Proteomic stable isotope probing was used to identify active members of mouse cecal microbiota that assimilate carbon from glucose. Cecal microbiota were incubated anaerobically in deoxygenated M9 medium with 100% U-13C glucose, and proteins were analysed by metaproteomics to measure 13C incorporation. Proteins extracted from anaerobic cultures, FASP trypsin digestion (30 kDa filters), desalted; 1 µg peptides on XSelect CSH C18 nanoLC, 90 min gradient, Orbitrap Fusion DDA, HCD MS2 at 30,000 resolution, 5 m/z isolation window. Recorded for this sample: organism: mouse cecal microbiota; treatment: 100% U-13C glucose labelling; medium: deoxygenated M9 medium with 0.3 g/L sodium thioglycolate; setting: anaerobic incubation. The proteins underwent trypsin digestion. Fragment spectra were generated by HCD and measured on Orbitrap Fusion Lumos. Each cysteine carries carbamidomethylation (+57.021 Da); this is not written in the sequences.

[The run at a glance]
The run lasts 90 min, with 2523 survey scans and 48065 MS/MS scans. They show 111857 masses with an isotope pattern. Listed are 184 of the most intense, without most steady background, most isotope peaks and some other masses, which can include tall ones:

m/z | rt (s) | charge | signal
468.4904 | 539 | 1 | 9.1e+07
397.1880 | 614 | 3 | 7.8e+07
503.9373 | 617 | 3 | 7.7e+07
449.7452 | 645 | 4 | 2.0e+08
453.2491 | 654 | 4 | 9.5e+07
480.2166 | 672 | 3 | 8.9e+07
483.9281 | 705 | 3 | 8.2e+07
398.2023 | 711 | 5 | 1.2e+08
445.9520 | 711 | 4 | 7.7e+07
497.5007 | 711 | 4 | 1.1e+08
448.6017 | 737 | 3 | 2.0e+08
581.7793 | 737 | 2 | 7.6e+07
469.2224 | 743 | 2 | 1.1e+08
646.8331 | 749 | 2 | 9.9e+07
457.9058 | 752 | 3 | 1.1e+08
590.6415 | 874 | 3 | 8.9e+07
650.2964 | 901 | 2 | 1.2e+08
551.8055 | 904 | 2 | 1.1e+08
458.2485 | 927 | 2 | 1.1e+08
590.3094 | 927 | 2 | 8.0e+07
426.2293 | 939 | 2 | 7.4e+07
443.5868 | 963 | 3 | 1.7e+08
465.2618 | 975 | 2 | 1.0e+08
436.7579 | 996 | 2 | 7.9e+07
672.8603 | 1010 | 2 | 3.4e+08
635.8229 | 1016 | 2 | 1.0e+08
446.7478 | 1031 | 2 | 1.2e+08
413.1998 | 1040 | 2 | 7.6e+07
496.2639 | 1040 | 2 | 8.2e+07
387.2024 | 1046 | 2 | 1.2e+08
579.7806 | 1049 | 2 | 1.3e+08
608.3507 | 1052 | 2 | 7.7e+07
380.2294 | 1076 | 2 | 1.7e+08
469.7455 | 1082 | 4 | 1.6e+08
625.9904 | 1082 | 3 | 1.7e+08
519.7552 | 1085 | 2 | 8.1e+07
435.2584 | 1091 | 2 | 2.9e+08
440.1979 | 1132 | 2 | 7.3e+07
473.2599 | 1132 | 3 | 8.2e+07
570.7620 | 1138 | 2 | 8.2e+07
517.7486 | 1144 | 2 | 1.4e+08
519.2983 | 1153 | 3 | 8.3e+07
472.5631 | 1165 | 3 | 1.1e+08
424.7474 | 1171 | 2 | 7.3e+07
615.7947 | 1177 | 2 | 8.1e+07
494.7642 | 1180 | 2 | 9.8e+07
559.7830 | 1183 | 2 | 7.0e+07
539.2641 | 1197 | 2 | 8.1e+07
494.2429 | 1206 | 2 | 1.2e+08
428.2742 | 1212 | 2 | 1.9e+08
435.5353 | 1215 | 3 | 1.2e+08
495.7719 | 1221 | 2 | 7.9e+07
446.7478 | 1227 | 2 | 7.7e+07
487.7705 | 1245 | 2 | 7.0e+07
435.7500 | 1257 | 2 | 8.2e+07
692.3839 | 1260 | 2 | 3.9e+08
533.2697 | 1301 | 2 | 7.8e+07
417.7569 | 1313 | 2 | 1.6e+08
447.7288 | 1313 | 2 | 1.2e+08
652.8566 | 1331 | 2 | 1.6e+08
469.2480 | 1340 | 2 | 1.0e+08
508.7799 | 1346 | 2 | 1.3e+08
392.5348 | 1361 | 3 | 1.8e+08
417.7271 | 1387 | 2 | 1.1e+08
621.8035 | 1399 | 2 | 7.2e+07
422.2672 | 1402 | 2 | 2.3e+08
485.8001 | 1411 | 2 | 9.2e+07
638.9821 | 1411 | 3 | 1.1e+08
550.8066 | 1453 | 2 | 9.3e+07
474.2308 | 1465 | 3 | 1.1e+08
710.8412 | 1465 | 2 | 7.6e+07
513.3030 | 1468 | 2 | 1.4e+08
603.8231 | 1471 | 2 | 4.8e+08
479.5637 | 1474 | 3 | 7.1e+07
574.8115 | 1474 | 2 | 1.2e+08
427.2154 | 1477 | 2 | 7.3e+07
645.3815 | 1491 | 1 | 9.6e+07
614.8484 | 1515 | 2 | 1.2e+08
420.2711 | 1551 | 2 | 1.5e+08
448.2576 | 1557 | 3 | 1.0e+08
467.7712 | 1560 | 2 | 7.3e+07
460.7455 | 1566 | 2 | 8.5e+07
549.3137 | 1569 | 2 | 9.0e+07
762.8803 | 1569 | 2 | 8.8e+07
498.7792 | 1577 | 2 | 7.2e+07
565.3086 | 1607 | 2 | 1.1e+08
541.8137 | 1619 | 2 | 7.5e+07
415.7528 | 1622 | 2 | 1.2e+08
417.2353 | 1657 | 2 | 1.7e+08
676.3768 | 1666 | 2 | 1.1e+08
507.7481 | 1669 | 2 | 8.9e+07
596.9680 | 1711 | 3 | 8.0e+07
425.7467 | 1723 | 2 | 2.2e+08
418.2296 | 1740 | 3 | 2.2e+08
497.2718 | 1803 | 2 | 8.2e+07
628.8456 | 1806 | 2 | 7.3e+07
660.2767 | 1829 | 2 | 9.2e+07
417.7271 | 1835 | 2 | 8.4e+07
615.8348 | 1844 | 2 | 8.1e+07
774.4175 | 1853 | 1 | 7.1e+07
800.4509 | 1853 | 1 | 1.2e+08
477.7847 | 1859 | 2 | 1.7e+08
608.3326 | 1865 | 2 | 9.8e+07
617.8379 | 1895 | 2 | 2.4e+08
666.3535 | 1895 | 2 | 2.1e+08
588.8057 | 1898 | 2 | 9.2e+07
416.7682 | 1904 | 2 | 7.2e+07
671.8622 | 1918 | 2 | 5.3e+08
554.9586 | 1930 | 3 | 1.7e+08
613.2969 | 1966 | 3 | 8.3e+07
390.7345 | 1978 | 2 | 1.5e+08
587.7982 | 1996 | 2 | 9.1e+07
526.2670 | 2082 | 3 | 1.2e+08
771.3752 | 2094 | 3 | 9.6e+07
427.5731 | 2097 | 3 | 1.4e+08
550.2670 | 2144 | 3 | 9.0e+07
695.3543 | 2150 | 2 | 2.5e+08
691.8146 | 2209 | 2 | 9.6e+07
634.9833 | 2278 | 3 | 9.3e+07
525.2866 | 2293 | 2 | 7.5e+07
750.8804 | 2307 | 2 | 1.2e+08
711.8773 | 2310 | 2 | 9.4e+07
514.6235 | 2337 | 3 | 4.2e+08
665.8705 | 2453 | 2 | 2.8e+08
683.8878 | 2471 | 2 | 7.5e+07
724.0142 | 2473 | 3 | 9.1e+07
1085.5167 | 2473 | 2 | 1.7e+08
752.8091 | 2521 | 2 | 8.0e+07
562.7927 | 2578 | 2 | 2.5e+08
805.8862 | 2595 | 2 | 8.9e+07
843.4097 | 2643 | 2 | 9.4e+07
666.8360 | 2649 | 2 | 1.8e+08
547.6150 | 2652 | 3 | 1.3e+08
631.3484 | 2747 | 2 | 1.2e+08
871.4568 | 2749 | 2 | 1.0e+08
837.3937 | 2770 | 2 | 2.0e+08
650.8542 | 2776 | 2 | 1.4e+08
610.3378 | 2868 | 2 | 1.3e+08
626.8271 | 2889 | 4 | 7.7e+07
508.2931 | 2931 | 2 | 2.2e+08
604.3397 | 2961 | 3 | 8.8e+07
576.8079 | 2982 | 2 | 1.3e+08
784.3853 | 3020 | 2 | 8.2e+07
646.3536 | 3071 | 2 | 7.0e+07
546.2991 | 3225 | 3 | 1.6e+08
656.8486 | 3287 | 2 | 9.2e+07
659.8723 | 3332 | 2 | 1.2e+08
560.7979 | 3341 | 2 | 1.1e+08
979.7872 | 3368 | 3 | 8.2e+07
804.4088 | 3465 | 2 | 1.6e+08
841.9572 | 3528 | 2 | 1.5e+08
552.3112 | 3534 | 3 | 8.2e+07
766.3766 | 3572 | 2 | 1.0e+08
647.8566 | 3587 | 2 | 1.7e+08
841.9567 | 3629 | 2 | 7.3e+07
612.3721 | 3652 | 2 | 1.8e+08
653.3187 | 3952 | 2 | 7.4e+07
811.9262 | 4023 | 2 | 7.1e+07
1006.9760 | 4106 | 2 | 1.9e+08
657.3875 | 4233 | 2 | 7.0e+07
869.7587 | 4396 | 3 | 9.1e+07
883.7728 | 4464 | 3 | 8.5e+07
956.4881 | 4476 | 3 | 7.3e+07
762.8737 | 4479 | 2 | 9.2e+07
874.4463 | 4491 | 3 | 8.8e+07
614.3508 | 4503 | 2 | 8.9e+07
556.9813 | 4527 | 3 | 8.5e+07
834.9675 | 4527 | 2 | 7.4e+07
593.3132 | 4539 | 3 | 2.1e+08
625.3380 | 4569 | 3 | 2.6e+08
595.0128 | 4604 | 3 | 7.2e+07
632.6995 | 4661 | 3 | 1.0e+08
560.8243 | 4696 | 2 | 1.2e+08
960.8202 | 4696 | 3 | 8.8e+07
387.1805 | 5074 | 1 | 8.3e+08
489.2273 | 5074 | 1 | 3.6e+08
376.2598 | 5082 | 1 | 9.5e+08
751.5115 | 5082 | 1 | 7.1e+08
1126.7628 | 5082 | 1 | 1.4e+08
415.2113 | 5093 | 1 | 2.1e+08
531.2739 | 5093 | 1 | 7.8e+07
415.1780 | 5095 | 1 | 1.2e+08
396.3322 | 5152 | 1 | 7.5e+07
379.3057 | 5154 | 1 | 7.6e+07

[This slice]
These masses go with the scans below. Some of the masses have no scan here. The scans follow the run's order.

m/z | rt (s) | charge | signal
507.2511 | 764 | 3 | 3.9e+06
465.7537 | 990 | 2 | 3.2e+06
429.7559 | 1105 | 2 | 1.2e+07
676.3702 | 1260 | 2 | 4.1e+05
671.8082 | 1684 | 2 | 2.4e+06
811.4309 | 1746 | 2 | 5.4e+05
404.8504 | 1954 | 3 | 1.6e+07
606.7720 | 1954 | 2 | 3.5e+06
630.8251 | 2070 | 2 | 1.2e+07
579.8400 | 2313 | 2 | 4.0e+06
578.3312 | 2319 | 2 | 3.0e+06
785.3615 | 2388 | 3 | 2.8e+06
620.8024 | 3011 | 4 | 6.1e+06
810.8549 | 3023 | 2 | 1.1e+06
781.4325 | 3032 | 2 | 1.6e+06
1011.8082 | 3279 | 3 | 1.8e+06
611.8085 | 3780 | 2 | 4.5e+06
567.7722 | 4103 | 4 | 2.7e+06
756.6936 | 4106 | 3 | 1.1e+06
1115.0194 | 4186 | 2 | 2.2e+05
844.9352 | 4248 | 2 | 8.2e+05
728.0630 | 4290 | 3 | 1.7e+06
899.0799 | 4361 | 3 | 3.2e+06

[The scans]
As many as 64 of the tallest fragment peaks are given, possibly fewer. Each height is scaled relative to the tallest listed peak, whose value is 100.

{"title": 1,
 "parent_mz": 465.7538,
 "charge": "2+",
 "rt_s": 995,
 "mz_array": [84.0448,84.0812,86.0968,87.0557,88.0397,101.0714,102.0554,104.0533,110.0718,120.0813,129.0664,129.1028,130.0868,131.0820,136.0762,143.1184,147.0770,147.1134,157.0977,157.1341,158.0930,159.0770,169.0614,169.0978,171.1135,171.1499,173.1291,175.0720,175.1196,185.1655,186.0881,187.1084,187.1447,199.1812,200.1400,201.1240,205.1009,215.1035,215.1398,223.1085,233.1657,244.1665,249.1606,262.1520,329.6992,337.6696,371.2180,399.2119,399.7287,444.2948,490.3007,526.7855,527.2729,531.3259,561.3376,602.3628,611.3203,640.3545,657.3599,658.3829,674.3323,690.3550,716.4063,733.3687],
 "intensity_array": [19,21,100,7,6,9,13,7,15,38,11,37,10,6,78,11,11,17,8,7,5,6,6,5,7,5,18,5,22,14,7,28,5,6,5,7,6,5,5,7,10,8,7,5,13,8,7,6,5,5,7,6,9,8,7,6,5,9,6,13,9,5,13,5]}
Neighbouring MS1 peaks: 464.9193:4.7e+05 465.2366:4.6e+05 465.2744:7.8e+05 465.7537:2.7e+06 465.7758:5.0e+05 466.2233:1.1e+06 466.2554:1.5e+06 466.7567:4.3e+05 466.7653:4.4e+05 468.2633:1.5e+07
Plausible peptides: unidentified

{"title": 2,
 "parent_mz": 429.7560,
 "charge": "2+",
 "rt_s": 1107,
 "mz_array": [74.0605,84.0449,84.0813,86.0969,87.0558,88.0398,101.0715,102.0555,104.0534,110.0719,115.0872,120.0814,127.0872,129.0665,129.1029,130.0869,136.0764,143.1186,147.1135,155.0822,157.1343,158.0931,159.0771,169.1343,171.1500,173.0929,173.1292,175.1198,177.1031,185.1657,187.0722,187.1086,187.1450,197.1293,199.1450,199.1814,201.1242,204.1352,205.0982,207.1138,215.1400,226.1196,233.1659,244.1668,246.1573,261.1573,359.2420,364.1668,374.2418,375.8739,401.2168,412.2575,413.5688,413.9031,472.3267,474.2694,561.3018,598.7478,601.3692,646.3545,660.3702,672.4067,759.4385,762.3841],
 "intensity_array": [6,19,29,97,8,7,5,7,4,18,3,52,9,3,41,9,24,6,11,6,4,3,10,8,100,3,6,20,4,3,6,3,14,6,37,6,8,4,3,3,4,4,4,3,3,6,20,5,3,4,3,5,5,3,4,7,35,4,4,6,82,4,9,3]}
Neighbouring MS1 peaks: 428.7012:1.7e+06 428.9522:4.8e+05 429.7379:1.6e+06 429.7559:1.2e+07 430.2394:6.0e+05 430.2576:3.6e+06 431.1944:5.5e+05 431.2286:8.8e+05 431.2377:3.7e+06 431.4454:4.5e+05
Plausible peptides: {"VVVSDLAR": "near certain, 99%"}
Peak identities: 86.0969 is imm L/I, 88.0398 is imm D, 158.0931 is y1-NH3, 171.1500 is a2, 175.1198 is y1, 187.1086 is internal VS, 199.1450 is b2, 246.1573 is y2, 359.2420 is y3, 474.2694 is y4, 561.3018 is y5, 660.3702 is y6, 759.4385 is y7

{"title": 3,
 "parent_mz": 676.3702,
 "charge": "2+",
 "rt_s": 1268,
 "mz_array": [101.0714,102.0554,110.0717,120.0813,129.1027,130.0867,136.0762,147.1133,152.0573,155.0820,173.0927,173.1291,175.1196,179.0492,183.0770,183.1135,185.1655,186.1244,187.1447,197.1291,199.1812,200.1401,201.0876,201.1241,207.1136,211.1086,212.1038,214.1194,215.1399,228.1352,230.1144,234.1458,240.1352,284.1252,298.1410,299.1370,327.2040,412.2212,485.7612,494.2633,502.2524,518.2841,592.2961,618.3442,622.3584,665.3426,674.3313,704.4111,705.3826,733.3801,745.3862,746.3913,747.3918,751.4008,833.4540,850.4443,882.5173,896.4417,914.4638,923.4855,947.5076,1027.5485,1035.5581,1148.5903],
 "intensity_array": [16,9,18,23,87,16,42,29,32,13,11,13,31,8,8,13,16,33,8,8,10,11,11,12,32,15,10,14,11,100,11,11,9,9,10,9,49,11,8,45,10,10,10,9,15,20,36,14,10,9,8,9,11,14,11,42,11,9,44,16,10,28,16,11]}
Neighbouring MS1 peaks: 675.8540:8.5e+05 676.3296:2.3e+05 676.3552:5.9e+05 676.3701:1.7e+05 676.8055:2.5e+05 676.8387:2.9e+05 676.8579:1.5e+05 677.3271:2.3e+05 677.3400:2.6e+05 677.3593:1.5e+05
Plausible peptides: unknown

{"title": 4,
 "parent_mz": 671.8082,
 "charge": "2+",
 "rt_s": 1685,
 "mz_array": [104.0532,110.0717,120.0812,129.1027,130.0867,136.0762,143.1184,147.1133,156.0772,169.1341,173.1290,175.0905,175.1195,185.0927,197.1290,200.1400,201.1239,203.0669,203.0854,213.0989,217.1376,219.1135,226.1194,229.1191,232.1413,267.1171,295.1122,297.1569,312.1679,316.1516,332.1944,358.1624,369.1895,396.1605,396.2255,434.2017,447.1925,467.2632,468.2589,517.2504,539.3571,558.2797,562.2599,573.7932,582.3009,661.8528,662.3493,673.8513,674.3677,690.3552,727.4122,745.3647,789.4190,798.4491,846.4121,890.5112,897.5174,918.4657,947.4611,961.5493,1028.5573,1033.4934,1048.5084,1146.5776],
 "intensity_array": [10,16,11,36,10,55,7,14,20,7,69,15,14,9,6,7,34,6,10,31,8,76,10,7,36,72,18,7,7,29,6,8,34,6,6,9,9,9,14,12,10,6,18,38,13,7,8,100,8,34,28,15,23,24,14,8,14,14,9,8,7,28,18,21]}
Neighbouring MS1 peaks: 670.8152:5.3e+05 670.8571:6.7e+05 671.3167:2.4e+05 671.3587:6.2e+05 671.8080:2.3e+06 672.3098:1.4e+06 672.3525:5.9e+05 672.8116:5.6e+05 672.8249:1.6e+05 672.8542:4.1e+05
Plausible peptides: {"YMTTTYNVGVGH": "near certain, 99%"}
Peak identities: 104.0532 is imm M, 110.0717 is imm H, 136.0762 is imm Y, 156.0772 is y1, 213.0989 is y2, 267.1171 is a2, 295.1122 is b2, 312.1679 is y3, 369.1895 is y4, 396.1605 is b3, 434.2017 is internal YNVG, 468.2589 is y5, 582.3009 is y6, 745.3647 is y7, 846.4121 is y8, 947.4611 is y9, 1048.5084 is y10

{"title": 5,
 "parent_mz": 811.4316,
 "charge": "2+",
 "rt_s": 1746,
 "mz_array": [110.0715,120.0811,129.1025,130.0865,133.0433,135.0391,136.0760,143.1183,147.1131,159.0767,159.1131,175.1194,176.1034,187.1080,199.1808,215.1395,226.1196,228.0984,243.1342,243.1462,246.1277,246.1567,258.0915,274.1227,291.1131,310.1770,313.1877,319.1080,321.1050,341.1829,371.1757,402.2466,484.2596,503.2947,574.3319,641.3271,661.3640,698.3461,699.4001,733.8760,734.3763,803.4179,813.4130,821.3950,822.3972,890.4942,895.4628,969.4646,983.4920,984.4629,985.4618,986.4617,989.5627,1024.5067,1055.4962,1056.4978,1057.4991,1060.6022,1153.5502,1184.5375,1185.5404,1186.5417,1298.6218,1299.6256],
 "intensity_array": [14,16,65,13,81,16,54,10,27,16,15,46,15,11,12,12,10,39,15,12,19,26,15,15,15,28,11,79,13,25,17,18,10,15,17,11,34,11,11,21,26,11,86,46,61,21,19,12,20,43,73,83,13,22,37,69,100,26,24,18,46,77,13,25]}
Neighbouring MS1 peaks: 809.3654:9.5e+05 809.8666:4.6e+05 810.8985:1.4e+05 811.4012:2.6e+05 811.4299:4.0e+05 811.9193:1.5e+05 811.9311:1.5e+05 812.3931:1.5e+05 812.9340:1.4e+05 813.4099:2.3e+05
Plausible peptides: {"LLNKEEGTASAVFSR": "very likely, 90%"}
Peak identities: 120.0811 is imm F, 175.1194 is y1, 199.1808 is a2, 641.3271 is y12²⁺, 698.3461 is y13²⁺, 895.4628 is y9, 1024.5067 is y10, 1153.5502 is y11

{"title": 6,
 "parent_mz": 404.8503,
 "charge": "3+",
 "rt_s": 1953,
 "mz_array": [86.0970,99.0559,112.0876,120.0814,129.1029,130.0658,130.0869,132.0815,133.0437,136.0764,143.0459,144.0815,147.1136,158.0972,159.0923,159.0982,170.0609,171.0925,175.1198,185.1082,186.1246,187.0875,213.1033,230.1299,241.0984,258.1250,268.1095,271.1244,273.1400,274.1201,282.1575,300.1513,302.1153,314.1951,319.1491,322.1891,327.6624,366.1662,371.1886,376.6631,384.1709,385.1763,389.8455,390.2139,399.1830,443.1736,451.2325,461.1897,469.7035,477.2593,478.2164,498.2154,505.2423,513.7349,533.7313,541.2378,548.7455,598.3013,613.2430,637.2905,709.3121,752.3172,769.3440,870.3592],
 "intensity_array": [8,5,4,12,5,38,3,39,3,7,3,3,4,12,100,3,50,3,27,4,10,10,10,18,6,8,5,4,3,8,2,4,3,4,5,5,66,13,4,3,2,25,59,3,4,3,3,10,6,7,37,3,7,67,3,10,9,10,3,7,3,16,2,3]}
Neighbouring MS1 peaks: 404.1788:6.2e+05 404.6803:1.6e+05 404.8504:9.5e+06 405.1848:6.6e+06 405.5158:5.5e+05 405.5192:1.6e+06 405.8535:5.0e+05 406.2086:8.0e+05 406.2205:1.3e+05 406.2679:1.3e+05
Plausible peptides: {"WAWDCYRR": "near certain, 99%"}
Peak identities: 112.0876 is imm R-NH3, 133.0437 is imm C(cam), 136.0764 is imm Y, 159.0923 is imm W, 175.1198 is y1, 230.1299 is a2, 258.1250 is b2, 274.1201 is internal WD-CO, 302.1153 is internal WD, 314.1951 is y2-NH3, 319.1491 is y4-NH3²⁺, 327.6624 is y4²⁺, 376.6631 is y5-NH3²⁺, 385.1763 is y5²⁺, 469.7035 is y6-NH3²⁺, 477.2593 is y3-NH3, 478.2164 is y6²⁺, 513.7349 is y7²⁺, 637.2905 is y4-NH3, 752.3172 is y5-NH3, 769.3440 is y5

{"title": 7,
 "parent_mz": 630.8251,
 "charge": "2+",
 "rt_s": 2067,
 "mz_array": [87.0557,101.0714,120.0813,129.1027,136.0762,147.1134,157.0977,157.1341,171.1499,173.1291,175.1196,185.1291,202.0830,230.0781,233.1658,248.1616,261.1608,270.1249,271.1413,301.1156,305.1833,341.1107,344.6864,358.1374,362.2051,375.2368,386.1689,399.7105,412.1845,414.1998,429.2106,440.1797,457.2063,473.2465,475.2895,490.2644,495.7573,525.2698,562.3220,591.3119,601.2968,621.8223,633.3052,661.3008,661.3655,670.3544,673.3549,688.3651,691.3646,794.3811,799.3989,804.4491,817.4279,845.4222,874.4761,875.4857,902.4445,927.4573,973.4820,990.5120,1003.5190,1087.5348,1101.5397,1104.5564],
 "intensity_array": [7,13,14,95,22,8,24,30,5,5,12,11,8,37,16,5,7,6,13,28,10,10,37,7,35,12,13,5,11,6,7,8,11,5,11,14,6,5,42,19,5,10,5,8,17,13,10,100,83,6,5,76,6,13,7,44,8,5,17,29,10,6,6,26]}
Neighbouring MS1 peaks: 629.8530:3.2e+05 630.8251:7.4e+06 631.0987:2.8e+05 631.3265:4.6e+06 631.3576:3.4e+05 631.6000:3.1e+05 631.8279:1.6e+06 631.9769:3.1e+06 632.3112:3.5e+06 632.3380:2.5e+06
Plausible peptides: {"GVNDALESIGGTK": "near certain, 99%"}
Peak identities: 87.0557 is imm N, 129.1027 is a2, 147.1134 is y1, 157.0977 is b2, 157.1341 is internal AL-CO, 185.1291 is internal AL, 202.0830 is internal ND-CO, 230.0781 is internal ND, 248.1616 is y2, 271.1413 is b3, 301.1156 is internal NDA, 305.1833 is y3, 362.2051 is y4, 386.1689 is b4, 414.1998 is internal NDAL, 429.2106 is a5, 440.1797 is b5-NH3, 457.2063 is b5, 475.2895 is y5, 495.7573 is y10²⁺, 562.3220 is y6, 621.8223 is precursor-H2O²⁺, 673.3549 is y7-H2O, 691.3646 is y7, 804.4491 is y8, 875.4857 is y9, 973.4820 is y10-NH3, 990.5120 is y10, 1087.5348 is y11-NH3, 1104.5564 is y11

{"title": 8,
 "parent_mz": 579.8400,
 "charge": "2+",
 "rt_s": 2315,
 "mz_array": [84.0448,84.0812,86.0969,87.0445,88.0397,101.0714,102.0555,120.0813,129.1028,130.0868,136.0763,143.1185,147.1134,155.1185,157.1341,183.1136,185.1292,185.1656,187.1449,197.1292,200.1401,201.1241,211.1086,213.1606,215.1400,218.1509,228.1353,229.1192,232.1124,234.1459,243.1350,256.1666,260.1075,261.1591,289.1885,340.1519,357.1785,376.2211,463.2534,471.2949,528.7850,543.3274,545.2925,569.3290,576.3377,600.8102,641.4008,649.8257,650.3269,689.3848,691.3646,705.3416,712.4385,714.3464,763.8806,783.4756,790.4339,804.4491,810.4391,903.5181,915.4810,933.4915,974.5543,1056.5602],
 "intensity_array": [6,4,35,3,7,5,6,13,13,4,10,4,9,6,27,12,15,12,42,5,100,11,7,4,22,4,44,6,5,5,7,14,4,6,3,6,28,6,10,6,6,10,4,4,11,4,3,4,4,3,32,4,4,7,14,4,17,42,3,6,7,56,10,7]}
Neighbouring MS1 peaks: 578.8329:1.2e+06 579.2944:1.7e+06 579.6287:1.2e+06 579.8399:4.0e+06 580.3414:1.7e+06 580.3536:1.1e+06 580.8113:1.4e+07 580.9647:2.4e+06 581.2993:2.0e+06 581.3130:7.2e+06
Plausible peptides: {"QMLAAGLPINK with an M+3 precursor": "toss-up, 60%", "TLLAAEIQTAK": "long shot, 5%"}
Peak identities, assuming the first: 84.0448 is imm Q-NH3, 84.0812 is imm K-NH3, 86.0969 is imm L/I, 101.0714 is a1, 129.1028 is y1-H2O, 130.0868 is y1-NH3, 147.1134 is y1, 232.1124 is a2, 260.1075 is b2, 261.1591 is y2, 471.2949 is y4, 569.3290 is precursor-H2O²⁺, 641.4008 is y6, 712.4385 is y7, 783.4756 is y8

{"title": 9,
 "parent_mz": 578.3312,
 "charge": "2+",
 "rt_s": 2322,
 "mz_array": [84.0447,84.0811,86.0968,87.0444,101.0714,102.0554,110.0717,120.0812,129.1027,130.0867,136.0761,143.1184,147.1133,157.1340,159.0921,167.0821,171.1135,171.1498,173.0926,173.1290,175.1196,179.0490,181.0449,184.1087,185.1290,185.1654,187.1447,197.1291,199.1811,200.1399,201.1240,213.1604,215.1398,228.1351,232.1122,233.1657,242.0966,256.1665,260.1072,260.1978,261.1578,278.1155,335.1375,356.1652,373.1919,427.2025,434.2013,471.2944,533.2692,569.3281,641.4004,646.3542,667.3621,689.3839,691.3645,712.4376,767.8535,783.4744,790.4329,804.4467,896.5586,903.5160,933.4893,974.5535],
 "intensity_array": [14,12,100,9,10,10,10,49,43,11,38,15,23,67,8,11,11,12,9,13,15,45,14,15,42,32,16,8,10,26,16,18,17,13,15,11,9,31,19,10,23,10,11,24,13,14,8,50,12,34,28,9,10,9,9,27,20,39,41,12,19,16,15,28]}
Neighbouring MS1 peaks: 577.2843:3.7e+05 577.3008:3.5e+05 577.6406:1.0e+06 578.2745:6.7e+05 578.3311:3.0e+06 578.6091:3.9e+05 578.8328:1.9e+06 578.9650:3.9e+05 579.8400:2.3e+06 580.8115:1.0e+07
Plausible peptides: {"QMLAAGLPINK": "near certain, 99%"}
Peak identities: 84.0447 is imm Q-NH3, 84.0811 is imm K-NH3, 86.0968 is imm L/I, 101.0714 is a1, 129.1027 is y1-H2O, 130.0867 is y1-NH3, 147.1133 is y1, 232.1122 is a2, 242.0966 is b2-H2O, 256.1665 is internal LAA, 260.1072 is b2, 261.1578 is y2, 356.1652 is b3-NH3, 373.1919 is b3, 427.2025 is b4-NH3, 471.2944 is y4, 569.3281 is precursor-H2O²⁺, 641.4004 is y6, 667.3621 is b7-H2O, 712.4376 is y7, 783.4744 is y8, 896.5586 is y9

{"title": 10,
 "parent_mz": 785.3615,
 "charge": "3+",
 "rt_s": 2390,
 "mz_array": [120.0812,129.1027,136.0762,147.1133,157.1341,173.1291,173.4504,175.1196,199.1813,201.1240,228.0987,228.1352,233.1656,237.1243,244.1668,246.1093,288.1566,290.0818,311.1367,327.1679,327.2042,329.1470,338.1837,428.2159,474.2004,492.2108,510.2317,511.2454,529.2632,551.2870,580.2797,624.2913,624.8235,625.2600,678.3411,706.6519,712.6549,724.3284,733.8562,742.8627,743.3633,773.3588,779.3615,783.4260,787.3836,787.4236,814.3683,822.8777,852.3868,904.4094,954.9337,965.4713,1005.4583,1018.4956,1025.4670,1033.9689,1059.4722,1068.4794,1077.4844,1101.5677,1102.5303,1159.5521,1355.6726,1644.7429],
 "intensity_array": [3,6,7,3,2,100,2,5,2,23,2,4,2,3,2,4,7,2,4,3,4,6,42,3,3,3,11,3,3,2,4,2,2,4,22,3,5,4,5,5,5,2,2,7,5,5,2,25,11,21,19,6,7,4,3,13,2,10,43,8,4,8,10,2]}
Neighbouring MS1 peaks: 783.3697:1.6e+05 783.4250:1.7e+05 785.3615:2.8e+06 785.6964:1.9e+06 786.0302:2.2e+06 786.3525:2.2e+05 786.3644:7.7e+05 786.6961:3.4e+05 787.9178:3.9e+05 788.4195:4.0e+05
Plausible peptides: {"SISGTTYCEPVGHIQVDGDYR": "near certain, 99%"}
Peak identities: 136.0762 is imm Y, 173.1291 is a2, 175.1196 is y1, 201.1240 is b2, 228.0987 is internal SGT-H2O, 228.1352 is internal QV, 246.1093 is internal SGT, 288.1566 is b3, 290.0818 is internal CE, 327.1679 is b4-H2O, 338.1837 is y2, 428.2159 is b5-H2O, 510.2317 is y4, 529.2632 is b6-H2O, 580.2797 is y10²⁺, 625.2600 is y5, 678.3411 is y12²⁺, 724.3284 is y6, 733.8562 is y13-H2O²⁺, 742.8627 is y13²⁺, 743.3633 is y13²⁺ M+1, 779.3615 is precursor-H2O³⁺, 814.3683 is y14-NH3²⁺, 822.8777 is y14²⁺, 852.3868 is y7, 904.4094 is y15²⁺, 954.9337 is y16²⁺, 965.4713 is y8, 1005.4583 is y17²⁺, 1033.9689 is y18²⁺, 1068.4794 is y19-H2O²⁺, 1077.4844 is y19²⁺, 1102.5303 is y9, 1159.5521 is y10, 1355.6726 is y12, 1644.7429 is y14

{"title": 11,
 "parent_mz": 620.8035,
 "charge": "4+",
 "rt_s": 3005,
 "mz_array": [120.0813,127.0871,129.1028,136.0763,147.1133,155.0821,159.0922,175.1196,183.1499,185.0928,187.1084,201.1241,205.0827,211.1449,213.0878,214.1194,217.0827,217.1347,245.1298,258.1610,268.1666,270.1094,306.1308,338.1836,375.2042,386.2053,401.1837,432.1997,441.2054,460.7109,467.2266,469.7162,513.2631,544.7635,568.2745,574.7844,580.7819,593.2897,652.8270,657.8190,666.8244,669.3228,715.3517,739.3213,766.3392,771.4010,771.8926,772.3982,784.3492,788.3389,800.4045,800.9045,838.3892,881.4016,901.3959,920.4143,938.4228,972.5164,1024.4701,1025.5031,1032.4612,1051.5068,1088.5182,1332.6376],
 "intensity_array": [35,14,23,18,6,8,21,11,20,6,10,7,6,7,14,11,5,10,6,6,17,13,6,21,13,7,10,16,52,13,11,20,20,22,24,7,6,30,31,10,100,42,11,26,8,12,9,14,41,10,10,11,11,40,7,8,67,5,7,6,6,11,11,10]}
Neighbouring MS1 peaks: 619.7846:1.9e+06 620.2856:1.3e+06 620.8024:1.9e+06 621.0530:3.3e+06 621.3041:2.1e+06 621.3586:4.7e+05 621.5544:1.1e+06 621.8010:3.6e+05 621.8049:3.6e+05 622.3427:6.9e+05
Plausible peptides: {"ATKPFHYQDPFPLGPDTTEYR": "near certain, 99%"}
Peak identities: 120.0813 is imm F, 136.0763 is imm Y, 155.0821 is b2-H2O, 175.1196 is y1, 183.1499 is internal PL-CO, 185.0928 is internal DP-CO, 211.1449 is internal PL, 213.0878 is internal DP, 217.0827 is internal DT, 217.1347 is internal PF-CO, 245.1298 is internal PF, 268.1666 is internal PLG, 270.1094 is internal GPD, 338.1836 is y2, 432.1997 is y7-H2O²⁺, 441.2054 is y7²⁺, 460.7109 is y8-H2O²⁺, 467.2266 is y3, 469.7162 is y8²⁺, 544.7635 is b9²⁺, 568.2745 is y4, 574.7844 is y10²⁺, 593.2897 is b10²⁺, 657.8190 is b11-H2O²⁺, 666.8244 is b11²⁺, 669.3228 is y5, 715.3517 is b12²⁺, 766.3392 is y6-H2O, 771.8926 is b13²⁺, 772.3982 is b13²⁺ M+1, 784.3492 is y6, 788.3389 is internal PFHYQD, 800.4045 is b14²⁺, 800.9045 is b14²⁺ M+1, 881.4016 is y7, 920.4143 is y8-H2O, 938.4228 is y8, 1051.5068 is y9, 1088.5182 is b9, 1332.6376 is b11

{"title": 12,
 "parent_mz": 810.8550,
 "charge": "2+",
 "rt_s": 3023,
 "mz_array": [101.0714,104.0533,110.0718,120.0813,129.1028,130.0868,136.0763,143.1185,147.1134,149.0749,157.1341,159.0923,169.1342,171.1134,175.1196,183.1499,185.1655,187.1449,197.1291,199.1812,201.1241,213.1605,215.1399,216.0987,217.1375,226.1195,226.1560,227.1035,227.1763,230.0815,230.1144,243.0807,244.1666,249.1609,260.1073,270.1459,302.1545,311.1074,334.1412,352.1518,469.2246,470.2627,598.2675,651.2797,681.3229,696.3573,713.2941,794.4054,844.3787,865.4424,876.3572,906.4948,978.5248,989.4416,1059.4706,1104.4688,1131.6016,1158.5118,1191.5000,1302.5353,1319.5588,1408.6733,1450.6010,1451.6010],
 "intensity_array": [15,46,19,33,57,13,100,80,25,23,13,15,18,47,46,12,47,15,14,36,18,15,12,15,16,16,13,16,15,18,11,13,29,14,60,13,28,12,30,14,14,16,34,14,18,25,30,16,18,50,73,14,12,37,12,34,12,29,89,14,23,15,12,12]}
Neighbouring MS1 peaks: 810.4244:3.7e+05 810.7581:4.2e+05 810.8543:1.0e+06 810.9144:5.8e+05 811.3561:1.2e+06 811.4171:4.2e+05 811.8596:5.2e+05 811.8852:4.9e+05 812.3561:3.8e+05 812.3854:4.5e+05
Plausible peptides: {"AVMQSDIYDEYMR": "near certain, 99%"}
Peak identities: 101.0714 is imm Q, 104.0533 is imm M, 136.0763 is imm Y, 143.1185 is a2, 171.1134 is b2, 175.1196 is y1, 216.0987 is internal QS, 260.1073 is internal MQ, 302.1545 is b3, 469.2246 is y3, 598.2675 is y4, 651.2797 is y10-H2O²⁺, 713.2941 is y5, 876.3572 is y6, 989.4416 is y7, 1104.4688 is y8, 1191.5000 is y9, 1302.5353 is y10-NH3, 1319.5588 is y10, 1450.6010 is y11, 1451.6010 is y11 M+1

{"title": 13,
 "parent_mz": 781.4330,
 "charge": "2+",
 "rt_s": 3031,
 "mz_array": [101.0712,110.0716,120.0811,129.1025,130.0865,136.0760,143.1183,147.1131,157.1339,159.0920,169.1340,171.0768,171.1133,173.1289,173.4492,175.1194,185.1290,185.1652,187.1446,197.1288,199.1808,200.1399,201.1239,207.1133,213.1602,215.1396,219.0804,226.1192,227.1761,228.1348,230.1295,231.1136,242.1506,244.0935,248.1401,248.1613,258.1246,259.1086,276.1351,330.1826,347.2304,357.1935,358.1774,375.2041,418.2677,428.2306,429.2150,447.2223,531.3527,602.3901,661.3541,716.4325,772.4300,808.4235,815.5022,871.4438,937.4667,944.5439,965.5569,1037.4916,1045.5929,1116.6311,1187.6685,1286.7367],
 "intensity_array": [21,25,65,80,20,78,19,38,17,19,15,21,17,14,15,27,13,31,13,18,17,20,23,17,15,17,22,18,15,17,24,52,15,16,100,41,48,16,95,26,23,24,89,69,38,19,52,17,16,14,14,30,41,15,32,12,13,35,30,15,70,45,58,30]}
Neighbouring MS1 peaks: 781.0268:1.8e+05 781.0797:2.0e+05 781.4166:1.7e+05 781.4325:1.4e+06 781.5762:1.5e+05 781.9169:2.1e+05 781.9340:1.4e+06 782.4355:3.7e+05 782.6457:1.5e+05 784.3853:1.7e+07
Plausible peptides: {"QFVAATEVNALAVTK": "near certain, 99%"}
Peak identities: 101.0712 is a1, 120.0811 is imm F, 129.1025 is y1-H2O, 130.0865 is y1-NH3, 143.1183 is internal VA-CO, 147.1131 is y1, 157.1339 is internal AL-CO, 171.1133 is internal VA, 173.1289 is internal VT-CO, 185.1290 is internal AL, 201.1239 is internal VT, 242.1506 is internal VAA, 248.1401 is a2, 248.1613 is y2, 258.1246 is b2-H2O, 259.1086 is b2-NH3, 276.1351 is b2, 347.2304 is y3, 357.1935 is b3-H2O, 358.1774 is b3-NH3, 375.2041 is b3, 418.2677 is y4, 428.2306 is b4-H2O, 429.2150 is b4-NH3, 531.3527 is y5, 602.3901 is y6, 716.4325 is y7, 772.4300 is precursor-H2O²⁺, 815.5022 is y8, 944.5439 is y9, 1045.5929 is y10, 1116.6311 is y11, 1187.6685 is y12, 1286.7367 is y13

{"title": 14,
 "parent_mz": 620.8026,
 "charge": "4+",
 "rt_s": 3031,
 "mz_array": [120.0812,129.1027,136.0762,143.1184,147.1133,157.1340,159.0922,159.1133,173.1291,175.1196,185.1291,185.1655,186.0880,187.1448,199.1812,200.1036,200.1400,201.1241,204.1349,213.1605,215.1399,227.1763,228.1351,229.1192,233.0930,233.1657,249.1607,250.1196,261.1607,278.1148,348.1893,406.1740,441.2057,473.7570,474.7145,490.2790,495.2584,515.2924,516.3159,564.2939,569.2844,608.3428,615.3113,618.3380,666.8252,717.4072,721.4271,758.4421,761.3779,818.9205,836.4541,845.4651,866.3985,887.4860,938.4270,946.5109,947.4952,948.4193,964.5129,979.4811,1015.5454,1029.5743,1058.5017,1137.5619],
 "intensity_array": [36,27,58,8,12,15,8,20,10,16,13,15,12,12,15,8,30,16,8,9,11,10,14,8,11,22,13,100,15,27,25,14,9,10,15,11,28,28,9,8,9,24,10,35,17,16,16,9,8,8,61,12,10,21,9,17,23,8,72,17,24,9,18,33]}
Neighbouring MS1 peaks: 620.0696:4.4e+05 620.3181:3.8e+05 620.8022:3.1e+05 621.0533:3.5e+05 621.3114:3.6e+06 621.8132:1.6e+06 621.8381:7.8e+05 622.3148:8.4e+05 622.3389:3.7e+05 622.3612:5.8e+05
Same precursor as scan 11 and at about the same time. The peaks in common include scan 11's b11²⁺, y1, y7²⁺ and y8.
Plausible peptides: {"ATKPFHYQDPFPLGPDTTEYR": "toss-up, 60%"}
Peak identities: 120.0812 is imm F, 136.0762 is imm Y, 175.1196 is y1, 441.2057 is y7²⁺, 666.8252 is b11²⁺, 938.4270 is y8

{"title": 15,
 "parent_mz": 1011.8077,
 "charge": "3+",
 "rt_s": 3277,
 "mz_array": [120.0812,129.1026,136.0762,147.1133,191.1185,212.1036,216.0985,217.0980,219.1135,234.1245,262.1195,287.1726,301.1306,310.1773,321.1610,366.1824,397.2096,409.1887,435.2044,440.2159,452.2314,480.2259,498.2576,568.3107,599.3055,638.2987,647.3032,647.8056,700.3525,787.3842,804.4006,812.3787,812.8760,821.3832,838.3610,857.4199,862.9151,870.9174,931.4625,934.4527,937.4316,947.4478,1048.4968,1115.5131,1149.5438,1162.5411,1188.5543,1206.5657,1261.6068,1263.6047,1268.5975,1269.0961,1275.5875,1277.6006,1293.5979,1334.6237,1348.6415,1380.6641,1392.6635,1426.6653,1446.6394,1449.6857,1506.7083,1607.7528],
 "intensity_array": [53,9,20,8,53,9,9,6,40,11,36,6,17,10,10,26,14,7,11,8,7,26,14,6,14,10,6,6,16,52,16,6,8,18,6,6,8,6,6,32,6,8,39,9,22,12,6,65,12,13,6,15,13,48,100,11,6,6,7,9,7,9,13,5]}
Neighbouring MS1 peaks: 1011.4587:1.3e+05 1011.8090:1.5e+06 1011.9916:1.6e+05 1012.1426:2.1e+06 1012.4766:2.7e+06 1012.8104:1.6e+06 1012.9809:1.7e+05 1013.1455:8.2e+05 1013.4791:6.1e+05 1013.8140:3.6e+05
Plausible peptides: {"AFFNPNIDKSEYTGGVSGTNFSTTTSYK": "near certain, 99%"}
Peak identities: 120.0812 is imm F, 129.1026 is y1-H2O, 136.0762 is imm Y, 147.1133 is y1, 191.1185 is a2, 212.1036 is internal NP, 216.0985 is internal TN, 219.1135 is b2, 234.1245 is internal FN-CO, 262.1195 is internal FN, 310.1773 is y2, 366.1824 is b3, 397.2096 is y3, 409.1887 is internal FFN, 440.2159 is internal PNID, 452.2314 is a4, 480.2259 is b4, 498.2576 is y4, 568.3107 is internal PNIDK, 599.3055 is y5, 638.2987 is y12-H2O²⁺, 647.3032 is y12²⁺, 647.8056 is y12²⁺ M+1, 700.3525 is y6, 787.3842 is y7, 804.4006 is b7, 812.3787 is b15-H2O²⁺, 812.8760 is b15-NH3²⁺, 821.3832 is b15²⁺, 870.9174 is b16²⁺, 934.4527 is y8, 1048.4968 is y9, 1115.5131 is y21²⁺, 1149.5438 is y10, 1188.5543 is y11-H2O, 1206.5657 is y11, 1263.6047 is b11, 1268.5975 is b24²⁺, 1269.0961 is y24-NH3²⁺, 1275.5875 is y12-H2O, 1277.6006 is y24²⁺, 1293.5979 is y12, 1334.6237 is y25²⁺, 1392.6635 is y13, 1426.6653 is b12, 1449.6857 is y14, 1506.7083 is y15, 1607.7528 is y16

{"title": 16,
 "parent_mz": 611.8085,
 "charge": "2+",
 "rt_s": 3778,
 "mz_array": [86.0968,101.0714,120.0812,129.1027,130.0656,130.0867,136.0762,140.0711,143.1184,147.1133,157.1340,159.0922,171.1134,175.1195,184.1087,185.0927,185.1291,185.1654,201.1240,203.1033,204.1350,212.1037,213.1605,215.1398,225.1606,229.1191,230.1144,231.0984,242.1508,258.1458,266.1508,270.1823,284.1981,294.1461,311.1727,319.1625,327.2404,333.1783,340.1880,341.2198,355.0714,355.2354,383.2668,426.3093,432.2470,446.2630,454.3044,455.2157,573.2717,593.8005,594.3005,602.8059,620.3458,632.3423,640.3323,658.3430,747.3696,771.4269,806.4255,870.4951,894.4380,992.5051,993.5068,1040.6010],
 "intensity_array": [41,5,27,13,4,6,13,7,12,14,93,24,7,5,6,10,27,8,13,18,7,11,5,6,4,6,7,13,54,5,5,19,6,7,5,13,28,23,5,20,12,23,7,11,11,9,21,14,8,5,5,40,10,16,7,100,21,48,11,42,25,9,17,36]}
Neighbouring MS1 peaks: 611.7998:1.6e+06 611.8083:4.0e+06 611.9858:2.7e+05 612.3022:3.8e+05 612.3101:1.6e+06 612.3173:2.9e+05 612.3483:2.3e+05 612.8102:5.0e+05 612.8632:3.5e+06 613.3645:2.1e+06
Plausible peptides: {"QTVFDWIGEK": "near certain, 99%"}
Peak identities: 86.0968 is imm L/I, 101.0714 is a1, 120.0812 is imm F, 129.1027 is y1-H2O, 130.0867 is y1-NH3, 147.1133 is y1, 159.0922 is imm W, 212.1037 is b2-H2O, 230.1144 is b2, 258.1458 is y2-H2O, 311.1727 is b3-H2O, 333.1783 is y3, 446.2630 is y4, 573.2717 is b5-H2O, 602.8059 is precursor-H2O²⁺, 632.3423 is y5, 747.3696 is y6, 894.4380 is y7, 993.5068 is y8

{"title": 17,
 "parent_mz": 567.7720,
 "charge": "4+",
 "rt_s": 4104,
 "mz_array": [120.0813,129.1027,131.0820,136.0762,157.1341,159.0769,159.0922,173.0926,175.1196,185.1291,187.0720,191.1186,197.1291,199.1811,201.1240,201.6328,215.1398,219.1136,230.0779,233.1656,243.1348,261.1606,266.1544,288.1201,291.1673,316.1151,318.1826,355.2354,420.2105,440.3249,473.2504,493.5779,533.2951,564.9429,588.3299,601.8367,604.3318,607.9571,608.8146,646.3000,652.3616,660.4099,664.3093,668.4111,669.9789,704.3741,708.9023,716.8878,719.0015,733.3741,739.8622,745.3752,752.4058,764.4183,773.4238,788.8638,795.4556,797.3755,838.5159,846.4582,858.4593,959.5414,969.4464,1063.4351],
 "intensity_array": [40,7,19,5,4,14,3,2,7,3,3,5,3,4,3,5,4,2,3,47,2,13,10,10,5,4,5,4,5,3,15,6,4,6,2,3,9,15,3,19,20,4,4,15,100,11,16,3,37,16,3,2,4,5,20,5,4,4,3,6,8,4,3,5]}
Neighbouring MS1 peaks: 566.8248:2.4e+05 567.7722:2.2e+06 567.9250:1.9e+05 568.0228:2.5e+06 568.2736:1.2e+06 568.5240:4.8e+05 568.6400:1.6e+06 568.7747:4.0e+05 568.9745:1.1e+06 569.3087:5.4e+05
Plausible peptides: {"LFADEVDFDRDWLDEARR": "near certain, 99%"}
Peak identities: 120.0813 is imm F, 159.0922 is imm W, 175.1196 is y1, 187.0720 is internal AD, 191.1186 is internal FA-CO, 201.6328 is y3²⁺, 219.1136 is internal FA, 233.1656 is a2, 261.1606 is b2, 266.1544 is y4²⁺, 316.1151 is internal ADE, 473.2504 is y7²⁺, 493.5779 is y11³⁺, 564.9429 is y13³⁺, 607.9571 is y14³⁺, 608.8146 is y9²⁺, 646.3000 is y15³⁺, 669.9789 is y16³⁺, 719.0015 is y17³⁺, 739.8622 is y11²⁺, 788.8638 is y12-NH3²⁺, 797.3755 is y12²⁺
Probable co-eluting peptide: SAEITDKLIEAIESGK, charge 3, m/z 568.64; its peaks: 159.0769 is b2, 288.1201 is b3, 291.1673 is y3, 420.2105 is y4, 533.2951 is y5, 604.3318 is y6, 733.3741 is y7, 745.3752 is b7, 846.4582 is y8, 858.4593 is b8, 959.5414 is y9

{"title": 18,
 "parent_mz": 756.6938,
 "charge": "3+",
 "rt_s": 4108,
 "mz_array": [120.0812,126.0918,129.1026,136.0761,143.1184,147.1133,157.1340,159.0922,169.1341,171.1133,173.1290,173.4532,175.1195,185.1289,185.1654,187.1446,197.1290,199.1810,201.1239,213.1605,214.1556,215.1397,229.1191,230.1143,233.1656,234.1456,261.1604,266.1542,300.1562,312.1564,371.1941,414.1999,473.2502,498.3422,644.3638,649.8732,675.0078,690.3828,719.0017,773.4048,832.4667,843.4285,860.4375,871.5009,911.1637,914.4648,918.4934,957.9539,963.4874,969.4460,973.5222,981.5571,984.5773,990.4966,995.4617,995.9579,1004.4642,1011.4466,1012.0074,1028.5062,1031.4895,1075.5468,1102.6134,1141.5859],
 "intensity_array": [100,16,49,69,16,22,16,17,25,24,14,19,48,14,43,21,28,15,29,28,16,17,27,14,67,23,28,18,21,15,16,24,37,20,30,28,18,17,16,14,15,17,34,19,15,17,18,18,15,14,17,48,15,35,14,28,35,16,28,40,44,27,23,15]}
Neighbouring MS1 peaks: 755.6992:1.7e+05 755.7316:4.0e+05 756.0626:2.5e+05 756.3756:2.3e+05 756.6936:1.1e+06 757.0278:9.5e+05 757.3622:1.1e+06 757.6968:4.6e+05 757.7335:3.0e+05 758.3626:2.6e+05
Same neutral mass as scan 17, at another charge and at about the same time. The peaks in common include that scan's b2, y1, y4²⁺, y7²⁺ and y17³⁺.
Plausible peptides: {"LFADEVDFDRDWLDEARR": "very likely, 90%"}
Peak identities: 120.0812 is imm F, 159.0922 is imm W, 175.1195 is y1, 233.1656 is a2, 261.1604 is b2, 266.1542 is y4²⁺, 473.2502 is y7²⁺, 719.0017 is y17³⁺, 995.4617 is y16-H2O²⁺, 995.9579 is y16-NH3²⁺, 1004.4642 is y16²⁺

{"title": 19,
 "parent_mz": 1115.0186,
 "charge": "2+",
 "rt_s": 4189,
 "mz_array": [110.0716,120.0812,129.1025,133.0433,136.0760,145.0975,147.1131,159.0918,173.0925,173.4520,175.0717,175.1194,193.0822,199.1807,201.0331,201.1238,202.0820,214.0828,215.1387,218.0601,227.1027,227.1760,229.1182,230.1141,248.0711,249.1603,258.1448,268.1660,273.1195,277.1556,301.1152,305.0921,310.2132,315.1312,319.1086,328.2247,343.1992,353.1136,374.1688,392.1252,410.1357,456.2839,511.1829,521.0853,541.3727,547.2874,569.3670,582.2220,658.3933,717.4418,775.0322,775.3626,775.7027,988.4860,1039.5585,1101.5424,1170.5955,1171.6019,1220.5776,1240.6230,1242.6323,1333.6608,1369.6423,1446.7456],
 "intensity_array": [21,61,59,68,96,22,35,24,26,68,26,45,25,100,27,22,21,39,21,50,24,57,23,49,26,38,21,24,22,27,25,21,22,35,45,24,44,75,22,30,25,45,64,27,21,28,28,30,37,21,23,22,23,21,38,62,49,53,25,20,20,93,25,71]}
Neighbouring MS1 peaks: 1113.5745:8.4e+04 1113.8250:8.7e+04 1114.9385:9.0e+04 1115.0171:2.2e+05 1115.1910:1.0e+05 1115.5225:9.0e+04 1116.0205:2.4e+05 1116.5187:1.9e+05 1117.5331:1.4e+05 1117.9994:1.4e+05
Plausible peptides: {"LITQLFGEHMYISNATGCSS": "near certain, 99%"}
Peak identities: 110.0716 is imm H, 120.0812 is imm F, 133.0433 is imm C(cam), 136.0760 is imm Y, 145.0975 is internal AT-CO, 173.0925 is internal AT, 175.0717 is y2-H2O, 193.0822 is y2, 199.1807 is a2, 201.1238 is internal IS, 202.0820 is internal SN, 215.1387 is internal IT, 218.0601 is internal GC, 227.1760 is b2, 230.1141 is internal TQ, 248.0711 is internal CS, 249.1603 is internal YI-CO, 273.1195 is internal SNA, 277.1556 is internal YI, 305.0921 is internal GCS, 310.2132 is b3-H2O, 319.1086 is internal TGC, 328.2247 is b3, 343.1992 is internal ITQ, 353.1136 is y3, 374.1688 is internal SNAT, 392.1252 is y4-H2O, 410.1357 is y4, 456.2839 is b4, 511.1829 is y5, 541.3727 is a5, 569.3670 is b5, 582.2220 is y6, 1039.5585 is b9, 1170.5955 is b10, 1171.6019 is b10 M+1, 1333.6608 is b11, 1446.7456 is b12

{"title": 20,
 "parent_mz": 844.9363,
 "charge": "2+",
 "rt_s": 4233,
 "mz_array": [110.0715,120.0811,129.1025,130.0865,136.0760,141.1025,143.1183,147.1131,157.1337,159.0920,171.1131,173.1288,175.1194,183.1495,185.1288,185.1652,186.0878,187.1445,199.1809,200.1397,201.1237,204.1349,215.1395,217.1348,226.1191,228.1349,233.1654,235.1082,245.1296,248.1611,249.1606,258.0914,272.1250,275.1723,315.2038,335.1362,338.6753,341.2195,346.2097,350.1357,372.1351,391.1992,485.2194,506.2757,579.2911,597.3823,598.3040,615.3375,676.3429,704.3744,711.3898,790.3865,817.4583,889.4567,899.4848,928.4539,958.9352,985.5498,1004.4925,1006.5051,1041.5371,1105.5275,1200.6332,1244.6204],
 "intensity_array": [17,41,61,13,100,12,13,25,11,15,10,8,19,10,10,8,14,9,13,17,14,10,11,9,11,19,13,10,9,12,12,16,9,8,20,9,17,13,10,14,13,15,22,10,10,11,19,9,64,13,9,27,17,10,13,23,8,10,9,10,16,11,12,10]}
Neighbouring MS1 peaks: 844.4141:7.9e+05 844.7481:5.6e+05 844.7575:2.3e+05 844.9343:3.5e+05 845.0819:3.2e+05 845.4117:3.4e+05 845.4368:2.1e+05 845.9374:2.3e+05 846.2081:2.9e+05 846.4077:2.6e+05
Plausible peptides: {"IGIGSGYLFETTFQR": "likely, 70%"}
Peak identities: 120.0811 is imm F, 136.0760 is imm Y, 143.1183 is a2, 171.1131 is b2, 175.1194 is y1, 228.1349 is internal GIG, 341.2195 is b4, 928.4539 is y7, 1041.5371 is y8

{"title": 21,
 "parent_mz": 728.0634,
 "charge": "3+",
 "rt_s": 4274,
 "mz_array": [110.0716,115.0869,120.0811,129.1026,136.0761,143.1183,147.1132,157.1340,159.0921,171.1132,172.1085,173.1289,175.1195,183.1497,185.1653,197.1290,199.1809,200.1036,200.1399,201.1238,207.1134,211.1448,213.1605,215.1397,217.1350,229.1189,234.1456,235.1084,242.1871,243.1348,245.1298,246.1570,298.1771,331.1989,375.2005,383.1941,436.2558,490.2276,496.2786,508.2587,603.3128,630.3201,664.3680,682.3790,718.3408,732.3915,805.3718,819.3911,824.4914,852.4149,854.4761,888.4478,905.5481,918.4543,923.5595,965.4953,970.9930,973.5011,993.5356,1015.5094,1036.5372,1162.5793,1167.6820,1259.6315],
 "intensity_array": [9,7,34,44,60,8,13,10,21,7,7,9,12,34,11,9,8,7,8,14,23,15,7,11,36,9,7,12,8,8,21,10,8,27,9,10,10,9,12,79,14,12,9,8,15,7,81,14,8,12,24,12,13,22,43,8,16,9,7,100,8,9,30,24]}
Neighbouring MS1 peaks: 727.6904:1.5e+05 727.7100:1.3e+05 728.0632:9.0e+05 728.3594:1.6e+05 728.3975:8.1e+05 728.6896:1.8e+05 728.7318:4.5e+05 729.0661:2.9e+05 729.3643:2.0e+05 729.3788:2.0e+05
Plausible peptides: {"LKPVGEISVPFPISDIDEAR": "near certain, 99%"}
Peak identities: 120.0811 is imm F, 173.1289 is internal IS-CO, 175.1195 is y1, 197.1290 is internal PV, 201.1238 is internal IS, 211.1448 is b4-NH3²⁺, 215.1397 is internal EI-CO, 217.1350 is internal PF-CO, 229.1189 is internal DI, 242.1871 is b2, 243.1348 is internal EI, 245.1298 is internal PF, 246.1570 is y2, 298.1771 is internal PIS, 375.2005 is y3, 383.1941 is internal PVGE, 490.2276 is y4, 496.2786 is internal PVGEI, 508.2587 is y9²⁺, 603.3128 is y5, 630.3201 is y11²⁺, 718.3408 is y6, 805.3718 is y7, 824.4914 is b8, 905.5481 is b9-H2O, 918.4543 is y8, 923.5595 is b9, 1015.5094 is y9, 1162.5793 is y10, 1167.6820 is b11, 1259.6315 is y11

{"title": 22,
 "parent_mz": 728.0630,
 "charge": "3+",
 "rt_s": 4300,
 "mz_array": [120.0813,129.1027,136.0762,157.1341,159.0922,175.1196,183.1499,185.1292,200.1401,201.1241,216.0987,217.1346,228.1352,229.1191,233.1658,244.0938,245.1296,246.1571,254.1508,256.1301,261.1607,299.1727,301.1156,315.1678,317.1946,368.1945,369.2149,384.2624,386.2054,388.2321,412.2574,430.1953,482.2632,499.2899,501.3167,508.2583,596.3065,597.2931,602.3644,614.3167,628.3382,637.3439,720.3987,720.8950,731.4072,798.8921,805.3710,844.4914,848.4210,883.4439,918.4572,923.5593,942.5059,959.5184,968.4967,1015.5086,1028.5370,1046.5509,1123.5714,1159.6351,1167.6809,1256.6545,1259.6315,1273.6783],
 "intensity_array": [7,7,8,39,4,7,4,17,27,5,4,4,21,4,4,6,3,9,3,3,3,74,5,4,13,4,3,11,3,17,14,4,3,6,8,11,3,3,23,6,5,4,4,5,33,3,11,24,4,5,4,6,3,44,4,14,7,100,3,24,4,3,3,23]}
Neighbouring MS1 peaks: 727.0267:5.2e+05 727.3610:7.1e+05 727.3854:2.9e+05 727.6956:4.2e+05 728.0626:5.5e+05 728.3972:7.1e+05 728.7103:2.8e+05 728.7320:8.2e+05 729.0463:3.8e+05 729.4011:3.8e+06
The same precursor as scan 21 and at about the same time. The peaks in common include scan 21's b11, y1, y2, y7, y8, y9, y9²⁺ and y11.
Plausible peptides: {"LKPVGEISVPFPISDIDEAR": "very likely, 90%"}
Peak identities: 120.0813 is imm F, 175.1196 is y1, 246.1571 is y2, 508.2583 is y9²⁺, 805.3710 is y7, 918.4572 is y8, 923.5593 is b9, 1015.5086 is y9, 1167.6809 is b11, 1259.6315 is y11

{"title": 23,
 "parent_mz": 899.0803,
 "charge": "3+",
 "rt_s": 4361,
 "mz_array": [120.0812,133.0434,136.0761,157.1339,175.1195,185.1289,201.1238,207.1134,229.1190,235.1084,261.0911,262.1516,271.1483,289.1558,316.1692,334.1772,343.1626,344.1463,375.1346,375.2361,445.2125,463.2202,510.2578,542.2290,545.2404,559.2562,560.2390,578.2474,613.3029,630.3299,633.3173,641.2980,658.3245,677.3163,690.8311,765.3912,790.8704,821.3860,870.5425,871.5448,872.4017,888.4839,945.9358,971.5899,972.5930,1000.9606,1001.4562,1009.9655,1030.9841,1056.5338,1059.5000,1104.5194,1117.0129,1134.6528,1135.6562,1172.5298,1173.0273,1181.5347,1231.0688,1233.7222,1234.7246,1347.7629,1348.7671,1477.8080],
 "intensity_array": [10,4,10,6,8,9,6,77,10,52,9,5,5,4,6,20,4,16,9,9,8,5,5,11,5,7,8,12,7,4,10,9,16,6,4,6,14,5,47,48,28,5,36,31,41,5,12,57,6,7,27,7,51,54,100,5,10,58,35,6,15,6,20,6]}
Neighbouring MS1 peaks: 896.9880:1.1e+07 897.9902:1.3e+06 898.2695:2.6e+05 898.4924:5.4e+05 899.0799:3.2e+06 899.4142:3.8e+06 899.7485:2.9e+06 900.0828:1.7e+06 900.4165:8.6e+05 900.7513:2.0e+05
Plausible peptides: {"SFVEDVQFYAEDAGRTDNEYLAR": "near certain, 99%"}
Peak identities: 120.0812 is imm F, 136.0761 is imm Y, 157.1339 is internal LA-CO, 175.1195 is y1, 185.1289 is internal LA, 201.1238 is internal VE-CO, 207.1134 is a2, 229.1190 is internal VE, 235.1084 is b2, 316.1692 is b3-H2O, 334.1772 is b3, 343.1626 is internal DVQ, 344.1463 is internal VED, 445.2125 is b4-H2O, 463.2202 is b4, 560.2390 is b5-H2O, 578.2474 is b5, 633.3173 is y11²⁺, 677.3163 is b6, 690.8311 is y12²⁺, 765.3912 is y6, 790.8704 is y14²⁺, 872.4017 is y15²⁺, 945.9358 is y16²⁺, 1000.9606 is y17-H2O²⁺, 1001.4562 is y17-NH3²⁺, 1009.9655 is y17²⁺, 1059.5000 is y18²⁺, 1117.0129 is y19²⁺, 1172.5298 is y20-H2O²⁺, 1173.0273 is y20-NH3²⁺, 1181.5347 is y20²⁺, 1231.0688 is y21²⁺

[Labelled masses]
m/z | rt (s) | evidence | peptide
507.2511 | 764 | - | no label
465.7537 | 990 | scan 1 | no label
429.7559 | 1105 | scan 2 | VVVSDLAR
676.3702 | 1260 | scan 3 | no label
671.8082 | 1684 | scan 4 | YMTTTYNVGVGH
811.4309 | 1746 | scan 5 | LLNKEEGTASAVFSR
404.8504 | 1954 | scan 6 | WAWDCYRR
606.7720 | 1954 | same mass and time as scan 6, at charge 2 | WAWDCYRR
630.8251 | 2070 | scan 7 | GVNDALESIGGTK
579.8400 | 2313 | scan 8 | QMLAAGLPINK with an M+3 precursor (uncertain)
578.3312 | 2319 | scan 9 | QMLAAGLPINK
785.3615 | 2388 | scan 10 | SISGTTYCEPVGHIQVDGDYR
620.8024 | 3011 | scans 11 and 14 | ATKPFHYQDPFPLGPDTTEYR
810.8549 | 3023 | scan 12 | AVMQSDIYDEYMR
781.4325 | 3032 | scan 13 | QFVAATEVNALAVTK
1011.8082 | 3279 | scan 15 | AFFNPNIDKSEYTGGVSGTNFSTTTSYK
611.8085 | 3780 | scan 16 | QTVFDWIGEK
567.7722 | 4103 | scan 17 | LFADEVDFDRDWLDEARR
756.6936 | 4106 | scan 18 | LFADEVDFDRDWLDEARR
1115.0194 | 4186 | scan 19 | LITQLFGEHMYISNATGCSS
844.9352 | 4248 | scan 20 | IGIGSGYLFETTFQR (uncertain)
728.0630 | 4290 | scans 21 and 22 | LKPVGEISVPFPISDIDEAR
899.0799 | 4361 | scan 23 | SFVEDVQFYAEDAGRTDNEYLAR